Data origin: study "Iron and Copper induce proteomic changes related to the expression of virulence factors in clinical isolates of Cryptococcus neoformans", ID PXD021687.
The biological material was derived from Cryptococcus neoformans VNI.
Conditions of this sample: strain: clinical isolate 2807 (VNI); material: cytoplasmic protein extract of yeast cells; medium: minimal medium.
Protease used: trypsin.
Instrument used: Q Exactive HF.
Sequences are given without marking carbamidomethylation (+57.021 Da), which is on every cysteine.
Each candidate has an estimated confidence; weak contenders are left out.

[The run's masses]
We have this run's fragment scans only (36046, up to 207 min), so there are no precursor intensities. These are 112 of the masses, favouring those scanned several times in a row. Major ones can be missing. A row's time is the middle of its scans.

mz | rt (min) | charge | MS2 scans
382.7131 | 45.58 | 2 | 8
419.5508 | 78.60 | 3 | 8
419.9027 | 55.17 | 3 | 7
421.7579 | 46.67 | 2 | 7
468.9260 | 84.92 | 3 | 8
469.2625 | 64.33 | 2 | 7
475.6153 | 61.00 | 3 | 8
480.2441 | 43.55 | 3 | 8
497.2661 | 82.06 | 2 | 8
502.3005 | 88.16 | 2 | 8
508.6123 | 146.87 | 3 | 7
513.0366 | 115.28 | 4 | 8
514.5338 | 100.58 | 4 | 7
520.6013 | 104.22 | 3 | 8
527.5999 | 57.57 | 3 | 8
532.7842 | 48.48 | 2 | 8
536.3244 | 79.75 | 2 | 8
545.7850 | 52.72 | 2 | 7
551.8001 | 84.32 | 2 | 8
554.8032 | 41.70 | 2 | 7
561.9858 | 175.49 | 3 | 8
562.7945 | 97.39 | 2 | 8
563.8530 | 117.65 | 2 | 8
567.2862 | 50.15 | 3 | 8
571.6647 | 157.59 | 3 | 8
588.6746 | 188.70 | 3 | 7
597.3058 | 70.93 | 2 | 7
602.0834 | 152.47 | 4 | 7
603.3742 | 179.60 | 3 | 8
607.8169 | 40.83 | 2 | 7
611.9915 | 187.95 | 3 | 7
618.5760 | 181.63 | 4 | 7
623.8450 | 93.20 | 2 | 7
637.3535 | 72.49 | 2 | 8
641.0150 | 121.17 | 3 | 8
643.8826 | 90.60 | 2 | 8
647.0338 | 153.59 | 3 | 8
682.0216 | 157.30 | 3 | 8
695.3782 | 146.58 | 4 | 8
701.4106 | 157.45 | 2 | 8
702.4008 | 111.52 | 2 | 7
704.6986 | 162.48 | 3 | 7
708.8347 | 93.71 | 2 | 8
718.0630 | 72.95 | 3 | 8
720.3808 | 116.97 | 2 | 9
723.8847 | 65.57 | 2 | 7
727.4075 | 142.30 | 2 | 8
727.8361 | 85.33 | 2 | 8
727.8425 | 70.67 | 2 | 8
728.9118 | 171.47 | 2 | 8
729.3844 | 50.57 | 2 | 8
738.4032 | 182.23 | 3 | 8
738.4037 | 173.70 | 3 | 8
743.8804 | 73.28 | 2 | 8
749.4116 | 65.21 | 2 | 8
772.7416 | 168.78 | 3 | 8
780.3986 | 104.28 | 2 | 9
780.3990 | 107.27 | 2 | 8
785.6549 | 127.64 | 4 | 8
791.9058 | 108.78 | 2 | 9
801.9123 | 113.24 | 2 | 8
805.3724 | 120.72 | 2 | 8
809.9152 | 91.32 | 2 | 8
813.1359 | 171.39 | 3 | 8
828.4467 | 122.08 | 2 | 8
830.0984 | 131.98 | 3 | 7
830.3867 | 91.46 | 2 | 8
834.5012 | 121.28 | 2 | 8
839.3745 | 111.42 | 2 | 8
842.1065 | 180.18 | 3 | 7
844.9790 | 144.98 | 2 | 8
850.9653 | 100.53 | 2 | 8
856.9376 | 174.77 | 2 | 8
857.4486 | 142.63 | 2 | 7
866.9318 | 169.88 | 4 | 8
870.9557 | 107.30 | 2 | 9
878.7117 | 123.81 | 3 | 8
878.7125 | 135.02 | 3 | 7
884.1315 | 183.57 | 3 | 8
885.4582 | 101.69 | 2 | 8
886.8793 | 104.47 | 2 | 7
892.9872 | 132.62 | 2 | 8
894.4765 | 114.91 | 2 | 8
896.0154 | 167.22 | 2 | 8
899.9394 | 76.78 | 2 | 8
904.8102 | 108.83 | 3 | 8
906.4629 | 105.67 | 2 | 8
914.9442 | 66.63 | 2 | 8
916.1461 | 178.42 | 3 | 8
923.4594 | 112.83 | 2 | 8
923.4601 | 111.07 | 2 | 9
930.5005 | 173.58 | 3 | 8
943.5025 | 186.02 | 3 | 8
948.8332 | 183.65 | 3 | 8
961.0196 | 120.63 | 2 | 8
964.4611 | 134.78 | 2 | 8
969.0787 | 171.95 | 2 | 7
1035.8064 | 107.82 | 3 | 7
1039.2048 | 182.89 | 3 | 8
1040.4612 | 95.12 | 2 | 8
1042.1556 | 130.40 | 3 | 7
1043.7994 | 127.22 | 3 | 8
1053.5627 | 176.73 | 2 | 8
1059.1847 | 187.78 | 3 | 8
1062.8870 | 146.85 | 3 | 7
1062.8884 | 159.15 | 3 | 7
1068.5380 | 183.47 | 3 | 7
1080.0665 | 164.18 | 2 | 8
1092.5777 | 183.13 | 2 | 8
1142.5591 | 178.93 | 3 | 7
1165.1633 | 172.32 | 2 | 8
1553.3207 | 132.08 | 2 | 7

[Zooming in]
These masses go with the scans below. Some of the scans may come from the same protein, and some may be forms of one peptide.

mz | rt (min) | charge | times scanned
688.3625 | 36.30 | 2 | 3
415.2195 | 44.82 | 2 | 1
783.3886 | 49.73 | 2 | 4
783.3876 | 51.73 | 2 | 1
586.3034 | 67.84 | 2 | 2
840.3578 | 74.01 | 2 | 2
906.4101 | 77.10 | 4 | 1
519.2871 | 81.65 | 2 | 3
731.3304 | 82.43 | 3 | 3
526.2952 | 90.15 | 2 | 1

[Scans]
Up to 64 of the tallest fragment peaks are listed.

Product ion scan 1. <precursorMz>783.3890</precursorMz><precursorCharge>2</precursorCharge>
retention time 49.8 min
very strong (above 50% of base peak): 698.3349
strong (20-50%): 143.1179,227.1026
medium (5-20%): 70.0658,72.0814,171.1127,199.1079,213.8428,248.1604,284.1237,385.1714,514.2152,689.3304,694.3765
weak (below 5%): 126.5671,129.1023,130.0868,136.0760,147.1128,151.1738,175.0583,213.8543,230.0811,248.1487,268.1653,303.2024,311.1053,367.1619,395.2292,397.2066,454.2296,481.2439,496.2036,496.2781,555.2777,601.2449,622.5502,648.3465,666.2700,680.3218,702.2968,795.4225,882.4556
Fragment annotation:
imm P: 70.0658
imm V: 72.0814
y1-H2O: 129.1023
y1-NH3: 130.0868
a2: 143.1179
y1: 147.1128
b2: 171.1127
int(TP): 199.1079
int(PE): 227.1026
y2: 248.1604
b3: 268.1653
int(PEG): 284.1237
int(PEGT): 385.1714
y3: 395.2292
b4: 397.2066
b5: 454.2296
y4: 496.2781
int(PEGTE): 514.2152
b6: 555.2777
int(PEGTES): 601.2449
y13-H2O++: 689.3304
y6: 694.3765
y13++: 698.3349
y7: 795.4225
y8: 882.4556
Candidate: AVPEGTESTPTTFTK, probability 99%

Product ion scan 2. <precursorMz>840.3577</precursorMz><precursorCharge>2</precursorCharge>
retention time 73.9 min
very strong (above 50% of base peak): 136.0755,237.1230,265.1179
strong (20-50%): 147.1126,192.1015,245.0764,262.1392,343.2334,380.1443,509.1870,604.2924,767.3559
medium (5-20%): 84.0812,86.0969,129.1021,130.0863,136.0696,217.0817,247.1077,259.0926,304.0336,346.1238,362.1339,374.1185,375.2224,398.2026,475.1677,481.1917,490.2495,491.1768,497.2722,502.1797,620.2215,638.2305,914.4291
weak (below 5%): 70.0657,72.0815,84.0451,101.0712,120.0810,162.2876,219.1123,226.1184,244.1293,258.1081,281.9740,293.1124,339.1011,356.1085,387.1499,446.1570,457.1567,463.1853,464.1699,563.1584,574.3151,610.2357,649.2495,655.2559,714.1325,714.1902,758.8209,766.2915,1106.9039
Fragment annotation:
imm E-H2O: 84.0451
imm K-NH3: 84.0812
imm L/I: 86.0969
imm Q: 101.0712
imm F: 120.0810
y1-H2O: 129.1021
y1-NH3: 130.0863
imm Y: 136.0755
y1: 147.1126
int(TD): 217.0817
a2: 237.1230
y2-H2O: 244.1293
int(DE): 245.0764
b2-H2O: 247.1077
int(EQ): 258.1081
int(EE): 259.0926
y2: 262.1392
b2: 265.1179
int(TDE): 346.1238
int(DEE-H2O): 356.1085
b3-H2O: 362.1339
int(DEE): 374.1185
y3: 375.2224
b3: 380.1443
int(EEQ): 387.1499
int(TDEE): 475.1677
a4: 481.1917
y4: 490.2495
b4-H2O: 491.1768
int(DEEQ): 502.1797
b4: 509.1870
y5: 604.2924
a5: 610.2357
b5-H2O: 620.2215
b5: 638.2305
y12++: 758.8209
b6: 766.2915
y6: 767.3559
y7: 914.4291
Candidate: YTDEEQFYNDIDK, probability 99%

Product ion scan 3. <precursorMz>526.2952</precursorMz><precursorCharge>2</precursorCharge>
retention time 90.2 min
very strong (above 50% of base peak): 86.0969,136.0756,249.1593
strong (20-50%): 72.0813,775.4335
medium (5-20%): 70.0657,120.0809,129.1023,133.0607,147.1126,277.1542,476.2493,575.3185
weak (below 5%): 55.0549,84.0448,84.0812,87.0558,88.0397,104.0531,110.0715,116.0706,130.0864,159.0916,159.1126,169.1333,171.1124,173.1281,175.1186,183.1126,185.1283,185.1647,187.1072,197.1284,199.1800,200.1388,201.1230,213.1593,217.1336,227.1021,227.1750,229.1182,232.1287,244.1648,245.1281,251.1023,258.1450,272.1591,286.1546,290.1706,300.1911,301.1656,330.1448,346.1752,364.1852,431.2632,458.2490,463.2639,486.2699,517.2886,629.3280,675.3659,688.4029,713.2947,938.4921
Fragment annotation:
imm V: 72.0813
imm K-NH3: 84.0812
imm L/I: 86.0969
y1-H2O: 129.1023
y1-NH3: 130.0864
imm Y: 136.0756
y1: 147.1126
imm W: 159.0916
int(SL-CO): 173.1281
int(SL-H2O): 183.1126
int(LV-CO): 185.1647
int(SL): 201.1230
int(LV): 213.1593
a2: 249.1593
int(YS): 251.1023
y2-H2O: 272.1591
b2: 277.1542
int(VW): 286.1546
y2: 290.1706
int(SLV): 300.1911
int(WE[Methyl]): 330.1448
b3-H2O: 346.1752
b3: 364.1852
y3: 476.2493
int(SLVW): 486.2699
parent-H2O++: 517.2886
y4: 575.3185
y5: 688.4029
y6: 775.4335
y7: 938.4921
Candidate: LYSLVWE[Methyl]K, probability 90%

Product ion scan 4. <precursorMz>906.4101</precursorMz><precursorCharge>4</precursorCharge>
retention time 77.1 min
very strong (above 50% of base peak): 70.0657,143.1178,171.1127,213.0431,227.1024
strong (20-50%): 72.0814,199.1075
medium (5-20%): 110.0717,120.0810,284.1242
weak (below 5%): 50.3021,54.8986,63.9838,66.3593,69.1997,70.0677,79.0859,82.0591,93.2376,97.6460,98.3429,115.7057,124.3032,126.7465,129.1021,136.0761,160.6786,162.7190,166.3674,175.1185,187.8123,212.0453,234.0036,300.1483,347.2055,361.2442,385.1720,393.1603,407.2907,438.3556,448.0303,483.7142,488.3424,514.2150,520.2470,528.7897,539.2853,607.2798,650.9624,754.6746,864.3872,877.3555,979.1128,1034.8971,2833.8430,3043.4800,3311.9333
Fragment annotation:
imm P: 70.0657
imm V: 72.0814
imm H: 110.0717
imm F: 120.0810
imm Y: 136.0761
a2: 143.1178
b2: 171.1127
y1: 175.1185
int(TP): 199.1075
int(PE): 227.1024
int(PEG): 284.1242
int(PEGT): 385.1720
int(PEGTE): 514.2150
y5: 520.2470
y6: 607.2798
Candidate: AVPEGTESTPTTFTKDEIDQHFNGSYYSGSNSR, probability 60%

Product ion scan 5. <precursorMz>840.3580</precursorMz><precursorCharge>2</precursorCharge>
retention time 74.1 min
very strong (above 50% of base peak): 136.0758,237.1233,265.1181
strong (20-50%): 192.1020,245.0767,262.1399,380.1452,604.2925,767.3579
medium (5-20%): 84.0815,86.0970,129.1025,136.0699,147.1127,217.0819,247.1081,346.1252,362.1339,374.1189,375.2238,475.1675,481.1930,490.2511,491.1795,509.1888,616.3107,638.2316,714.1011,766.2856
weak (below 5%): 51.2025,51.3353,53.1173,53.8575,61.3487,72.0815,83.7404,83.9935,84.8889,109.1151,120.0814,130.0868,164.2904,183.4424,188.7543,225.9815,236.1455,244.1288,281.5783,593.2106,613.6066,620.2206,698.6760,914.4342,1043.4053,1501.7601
Same precursor as scan 2 and at about the same time. The peaks in common include scan 2's b6, y1, y2, y3, y4, y5, y6 and y7.
Fragment annotation:
imm K-NH3: 84.0815
imm L/I: 86.0970
imm F: 120.0814
y1-H2O: 129.1025
y1-NH3: 130.0868
imm Y: 136.0758
y1: 147.1127
int(TD): 217.0819
a2: 237.1233
y2-H2O: 244.1288
int(DE): 245.0767
b2-H2O: 247.1081
y2: 262.1399
b2: 265.1181
int(TDE): 346.1252
b3-H2O: 362.1339
int(DEE): 374.1189
y3: 375.2238
b3: 380.1452
int(TDEE): 475.1675
a4: 481.1930
y4: 490.2511
b4-H2O: 491.1795
b4: 509.1888
y5: 604.2925
b5-H2O: 620.2206
b5: 638.2316
b6: 766.2856
y6: 767.3579
y7: 914.4342
Candidate: YTDEEQFYNDIDK, probability 99%

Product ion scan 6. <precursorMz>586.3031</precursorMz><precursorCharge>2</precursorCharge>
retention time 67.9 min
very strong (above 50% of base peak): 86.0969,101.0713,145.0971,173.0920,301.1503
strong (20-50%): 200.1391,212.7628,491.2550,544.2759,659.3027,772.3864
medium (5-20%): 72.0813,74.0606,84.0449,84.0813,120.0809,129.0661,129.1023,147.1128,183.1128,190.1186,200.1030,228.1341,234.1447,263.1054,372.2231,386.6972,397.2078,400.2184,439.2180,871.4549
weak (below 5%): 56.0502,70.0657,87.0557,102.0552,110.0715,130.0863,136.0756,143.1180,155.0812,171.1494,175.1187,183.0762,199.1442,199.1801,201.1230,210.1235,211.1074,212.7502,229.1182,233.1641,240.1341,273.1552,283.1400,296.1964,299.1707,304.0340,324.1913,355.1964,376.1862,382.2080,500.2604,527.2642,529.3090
Fragment annotation:
imm V: 72.0813
a1: 74.0606
imm Q-NH3: 84.0449
imm K-NH3: 84.0813
imm L/I: 86.0969
imm Q: 101.0713
imm F: 120.0809
y1-H2O: 129.1023
y1-NH3: 130.0863
imm Y: 136.0756
a2: 145.0971
y1: 147.1128
b2-H2O: 155.0812
b2: 173.0920
int(AQ): 200.1030
int(QV-CO): 200.1391
int(ID-CO): 201.1230
int(QV): 228.1341
int(ID): 229.1182
y2: 234.1447
a3: 273.1552
b3-H2O: 283.1400
int(AQV): 299.1707
b3: 301.1503
a4: 372.2231
int(IDF): 376.1862
b4-H2O: 382.2080
y6++: 386.6972
y3: 397.2078
b4: 400.2184
y8-H2O++: 491.2550
y8++: 500.2604
y9-NH3++: 527.2642
y4: 544.2759
y5: 659.3027
y6: 772.3864
y7: 871.4549
Candidate: TAQVIDFYSK, probability 99%

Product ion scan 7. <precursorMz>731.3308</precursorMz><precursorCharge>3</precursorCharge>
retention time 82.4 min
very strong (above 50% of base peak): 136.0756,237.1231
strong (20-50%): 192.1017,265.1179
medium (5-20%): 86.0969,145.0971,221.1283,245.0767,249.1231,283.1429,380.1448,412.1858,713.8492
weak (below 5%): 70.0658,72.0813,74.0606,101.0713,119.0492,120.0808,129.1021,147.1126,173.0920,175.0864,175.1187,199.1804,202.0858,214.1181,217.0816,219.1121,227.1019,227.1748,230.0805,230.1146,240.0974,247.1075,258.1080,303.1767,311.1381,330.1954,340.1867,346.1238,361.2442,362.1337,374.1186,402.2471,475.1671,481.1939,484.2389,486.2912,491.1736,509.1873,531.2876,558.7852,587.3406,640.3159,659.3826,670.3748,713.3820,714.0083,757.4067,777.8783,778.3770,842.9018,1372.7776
Relative to scan 5, the neutral mass is about 512.27 Da heavier. Shared peaks include scan 5's b2, b3 and b4. Moved by the same mass: scan 5's y1 to 659.3826 (y5 here).
Fragment annotation:
imm V: 72.0813
imm T: 74.0606
imm L/I: 86.0969
imm Q: 101.0713
imm F: 120.0808
imm Y: 136.0756
y1: 175.1187
int(TD): 217.0816
int(EQ-CO): 230.1146
a2: 237.1231
int(EQ-H2O): 240.0974
int(DE): 245.0767
b2-H2O: 247.1075
int(EQ): 258.1080
b2: 265.1179
int(FY-CO): 283.1429
y2: 303.1767
int(FY): 311.1381
y5++: 330.1954
int(TDE): 346.1238
b3-H2O: 362.1337
int(DEE): 374.1186
b3: 380.1448
y3: 402.2471
int(TDEE): 475.1671
a4: 481.1939
b4-H2O: 491.1736
b4: 509.1873
y4: 531.2876
y9++: 558.7852
y10++: 640.3159
y5: 659.3826
y11++: 713.8492
y12++: 777.8783
y12++ M+1: 778.3770
Candidate: YTDEEQFYNDIDKEVQR, probability 99%

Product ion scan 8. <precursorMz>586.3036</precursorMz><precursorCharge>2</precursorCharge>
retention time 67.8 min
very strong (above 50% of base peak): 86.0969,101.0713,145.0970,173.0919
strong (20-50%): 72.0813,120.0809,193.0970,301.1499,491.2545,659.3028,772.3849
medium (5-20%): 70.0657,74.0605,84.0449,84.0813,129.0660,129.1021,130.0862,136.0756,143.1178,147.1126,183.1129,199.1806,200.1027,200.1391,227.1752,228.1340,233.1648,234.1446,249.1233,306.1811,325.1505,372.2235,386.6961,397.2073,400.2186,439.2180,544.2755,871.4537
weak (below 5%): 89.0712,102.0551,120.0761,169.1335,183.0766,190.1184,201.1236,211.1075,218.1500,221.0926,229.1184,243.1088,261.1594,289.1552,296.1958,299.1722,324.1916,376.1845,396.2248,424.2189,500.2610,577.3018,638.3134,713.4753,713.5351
The same precursor as scan 6 and at about the same time. Recurring here: that scan's y2, y3, y4, y5, y6, y6++, y7 and y8++.
Fragment annotation:
imm V: 72.0813
a1: 74.0605
imm Q-NH3: 84.0449
imm K-NH3: 84.0813
imm L/I: 86.0969
imm Q: 101.0713
imm F: 120.0809
y1-H2O: 129.1021
y1-NH3: 130.0862
imm Y: 136.0756
a2: 145.0970
y1: 147.1126
b2: 173.0919
int(AQ): 200.1027
int(QV-CO): 200.1391
int(ID-CO): 201.1236
int(QV): 228.1340
int(ID): 229.1184
y2: 234.1446
int(AQV): 299.1722
b3: 301.1499
a4: 372.2235
int(IDF): 376.1845
y6++: 386.6961
y3: 397.2073
b4: 400.2186
y8-H2O++: 491.2545
y8++: 500.2610
y4: 544.2755
parent-H2O++: 577.3018
y5: 659.3028
y6: 772.3849
y7: 871.4537
Candidate: TAQVIDFYSK, probability 99%

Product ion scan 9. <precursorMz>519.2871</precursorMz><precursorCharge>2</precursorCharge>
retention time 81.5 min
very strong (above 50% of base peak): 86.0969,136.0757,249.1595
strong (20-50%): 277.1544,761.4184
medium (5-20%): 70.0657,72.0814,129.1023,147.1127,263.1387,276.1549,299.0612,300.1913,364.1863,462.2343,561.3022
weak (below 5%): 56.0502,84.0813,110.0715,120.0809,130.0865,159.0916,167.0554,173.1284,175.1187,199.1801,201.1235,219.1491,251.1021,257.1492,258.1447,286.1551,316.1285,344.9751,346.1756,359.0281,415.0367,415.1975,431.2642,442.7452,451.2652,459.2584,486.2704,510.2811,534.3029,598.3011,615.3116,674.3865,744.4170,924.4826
Against scan 3, the neutral mass is about 14.02 Da lighter. Recurring here: that scan's b2, b3 and y1. Moved by the same mass: scan 3's y2 to 276.1549, y3 to 462.2343, y4 to 561.3022, y5 to 674.3865, y6 to 761.4184.
Fragment annotation:
imm V: 72.0814
imm K-NH3: 84.0813
imm L/I: 86.0969
y1-H2O: 129.1023
y1-NH3: 130.0865
imm Y: 136.0757
y1: 147.1127
imm W: 159.0916
int(SL-CO): 173.1284
int(SL): 201.1235
a2: 249.1595
int(YS): 251.1021
y2-H2O: 258.1447
y2: 276.1549
b2: 277.1544
int(VW): 286.1551
int(SLV): 300.1913
int(WE): 316.1285
b3-H2O: 346.1756
b3: 364.1863
int(VWE): 415.1975
b4-H2O: 459.2584
y3: 462.2343
int(SLVW): 486.2704
parent-H2O++: 510.2811
y4: 561.3022
y5: 674.3865
y6: 761.4184
y7: 924.4826
Candidate: LYSLVWEK, probability 99%

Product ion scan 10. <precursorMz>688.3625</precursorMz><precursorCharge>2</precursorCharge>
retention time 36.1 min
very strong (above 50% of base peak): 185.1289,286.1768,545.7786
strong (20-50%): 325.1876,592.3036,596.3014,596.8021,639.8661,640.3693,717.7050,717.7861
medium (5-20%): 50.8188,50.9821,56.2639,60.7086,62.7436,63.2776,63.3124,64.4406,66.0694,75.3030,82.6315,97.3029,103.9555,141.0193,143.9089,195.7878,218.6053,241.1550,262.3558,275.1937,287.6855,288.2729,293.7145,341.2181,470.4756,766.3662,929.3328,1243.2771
Fragment annotation:
b2: 185.1289
b3: 286.1768
int(PGAV): 325.1876
y12++: 545.7786
y6: 592.3036
y13++: 596.3014
y13++ M+1: 596.8021
y8: 766.3662
Candidate: IATPGAVSSGTTSAR, probability 90%

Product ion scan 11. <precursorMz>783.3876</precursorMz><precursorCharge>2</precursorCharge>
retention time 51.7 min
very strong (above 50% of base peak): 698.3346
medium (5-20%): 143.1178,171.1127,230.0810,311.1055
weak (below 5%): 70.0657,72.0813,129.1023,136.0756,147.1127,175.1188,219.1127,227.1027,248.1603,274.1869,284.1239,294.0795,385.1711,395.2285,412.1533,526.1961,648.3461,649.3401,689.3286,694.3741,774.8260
The same precursor as scan 1, but 2 min later. Recurring here: scan 1's b2, y1, y2, y3, y6 and y13++.
Fragment annotation:
imm P: 70.0657
imm V: 72.0813
y1-H2O: 129.1023
a2: 143.1178
y1: 147.1127
b2: 171.1127
int(PE): 227.1027
y2: 248.1603
int(PEG): 284.1239
int(PEGT): 385.1711
y3: 395.2285
y13-H2O++: 689.3286
y6: 694.3741
y13++: 698.3346
Candidate: AVPEGTESTPTTFTK, probability 90%

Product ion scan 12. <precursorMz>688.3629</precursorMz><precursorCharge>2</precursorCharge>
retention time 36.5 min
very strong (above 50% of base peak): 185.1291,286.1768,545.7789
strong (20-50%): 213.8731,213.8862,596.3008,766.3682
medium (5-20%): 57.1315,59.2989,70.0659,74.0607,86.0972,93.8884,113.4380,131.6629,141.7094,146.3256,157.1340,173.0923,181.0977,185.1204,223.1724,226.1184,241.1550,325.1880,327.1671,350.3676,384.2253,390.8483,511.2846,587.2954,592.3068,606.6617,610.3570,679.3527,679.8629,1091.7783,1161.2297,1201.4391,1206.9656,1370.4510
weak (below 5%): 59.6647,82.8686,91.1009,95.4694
The same precursor as scan 10 and at about the same time. The peaks in common include that scan's b2, b3, y6, y8, y12++ and y13++.
Fragment annotation:
imm P: 70.0659
imm T: 74.0607
imm L/I: 86.0972
a2: 157.1340
int(AT): 173.0923
b2: 185.1291
int(PGA): 226.1184
b3: 286.1768
int(PGAV): 325.1880
int(ATPG): 327.1671
b6: 511.2846
y12++: 545.7789
y13-H2O++: 587.2954
y6: 592.3068
y13++: 596.3008
b7: 610.3570
parent-H2O++: 679.3527
y8: 766.3682
Candidate: IATPGAVSSGTTSAR, probability 90%

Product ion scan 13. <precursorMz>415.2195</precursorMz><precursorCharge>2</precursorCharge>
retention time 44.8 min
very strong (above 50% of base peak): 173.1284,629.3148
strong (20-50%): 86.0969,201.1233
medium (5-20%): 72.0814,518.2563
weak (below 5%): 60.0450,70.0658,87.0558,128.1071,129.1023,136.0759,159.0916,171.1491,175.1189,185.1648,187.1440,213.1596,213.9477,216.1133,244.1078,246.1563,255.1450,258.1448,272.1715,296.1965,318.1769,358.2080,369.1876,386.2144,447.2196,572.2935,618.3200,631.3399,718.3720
Fragment annotation:
a1: 60.0450
imm P: 70.0658
imm L/I: 86.0969
imm N: 87.0558
imm W: 159.0916
a2: 173.1284
y1: 175.1189
b2: 201.1233
int(GW-CO): 216.1133
int(GW): 244.1078
y2-NH3: 255.1450
b3: 258.1448
y2: 272.1715
y3-NH3: 369.1876
y3: 386.2144
y4: 572.2935
y5: 629.3148
Candidate: SIGWNPR, probability 99%

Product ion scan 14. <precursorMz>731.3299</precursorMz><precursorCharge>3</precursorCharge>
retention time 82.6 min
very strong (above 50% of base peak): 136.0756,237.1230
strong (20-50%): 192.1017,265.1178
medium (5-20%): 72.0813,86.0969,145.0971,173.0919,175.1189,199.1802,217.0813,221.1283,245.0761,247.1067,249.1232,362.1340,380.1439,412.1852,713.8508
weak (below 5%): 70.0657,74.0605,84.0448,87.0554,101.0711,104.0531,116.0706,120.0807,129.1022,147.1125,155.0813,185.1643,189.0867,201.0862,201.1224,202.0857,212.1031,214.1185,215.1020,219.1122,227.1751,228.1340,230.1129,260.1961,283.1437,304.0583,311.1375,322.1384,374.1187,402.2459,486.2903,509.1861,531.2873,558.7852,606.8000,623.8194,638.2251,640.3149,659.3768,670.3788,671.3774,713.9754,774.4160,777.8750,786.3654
The same precursor as scan 7 and at about the same time. Recurring here: scan 7's y1, y3, y4, y5, y9++, y10++, y11++ and y12++.
Fragment annotation:
imm V: 72.0813
imm T: 74.0605
imm E-H2O: 84.0448
imm L/I: 86.0969
imm N: 87.0554
imm Q: 101.0711
imm F: 120.0807
imm Y: 136.0756
y1: 175.1189
int(TD-CO): 189.0867
int(TD): 217.0813
int(VQ): 228.1340
a2: 237.1230
int(DE): 245.0761
b2-H2O: 247.1067
b2: 265.1178
int(FY-CO): 283.1437
int(FY): 311.1375
b3-H2O: 362.1340
int(DEE): 374.1187
b3: 380.1439
y3: 402.2459
b4: 509.1861
y4: 531.2873
y9++: 558.7852
b5: 638.2251
y10++: 640.3149
y5: 659.3768
y11++: 713.8508
y6: 774.4160
y12++: 777.8750
Candidate: YTDEEQFYNDIDKEVQR, probability 99%

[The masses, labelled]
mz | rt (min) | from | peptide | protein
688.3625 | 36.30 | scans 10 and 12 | IATPGAVSSGTTSAR | F-type H-transporting ATPase subunit F (J9VK09)
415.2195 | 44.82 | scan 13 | SIGWNPR | NAD dependent epimerase/dehydratase (J9VN50)
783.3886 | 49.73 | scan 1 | AVPEGTESTPTTFTK | NAD dependent epimerase/dehydratase (J9VN50)
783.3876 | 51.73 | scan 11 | AVPEGTESTPTTFTK | NAD dependent epimerase/dehydratase (J9VN50)
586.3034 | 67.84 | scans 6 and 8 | TAQVIDFYSK | F-type H-transporting ATPase subunit F (J9VK09)
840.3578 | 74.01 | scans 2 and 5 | YTDEEQFYNDIDK | NAD dependent epimerase/dehydratase (J9VN50)
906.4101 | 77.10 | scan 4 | AVPEGTESTPTTFTKDEIDQHFNGSYYSGSNSR (uncertain) | NAD dependent epimerase/dehydratase (J9VN50), if the peptide is right
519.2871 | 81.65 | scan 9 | LYSLVWEK | NAD dependent epimerase/dehydratase (J9VN50)
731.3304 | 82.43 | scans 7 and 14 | YTDEEQFYNDIDKEVQR | NAD dependent epimerase/dehydratase (J9VN50)
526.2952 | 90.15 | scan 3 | LYSLVWE[Methyl]K | NAD dependent epimerase/dehydratase (J9VN50)

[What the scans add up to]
- Scans 1, 2, 3, 5, 7, 9, 11, 13 and 14: 5 peptides of NAD dependent epimerase/dehydratase (CNAG_02673, J9VN50). These scans cover residues 245-252, 293-307 and 333-356 of its 364 residues. Scan 4 may belong here too.
- Scans 6, 8, 10 and 12: 2 peptides of F-type H-transporting ATPase subunit F (CNAG_02916, J9VK09). These scans cover residues 18-42 of its 100 residues.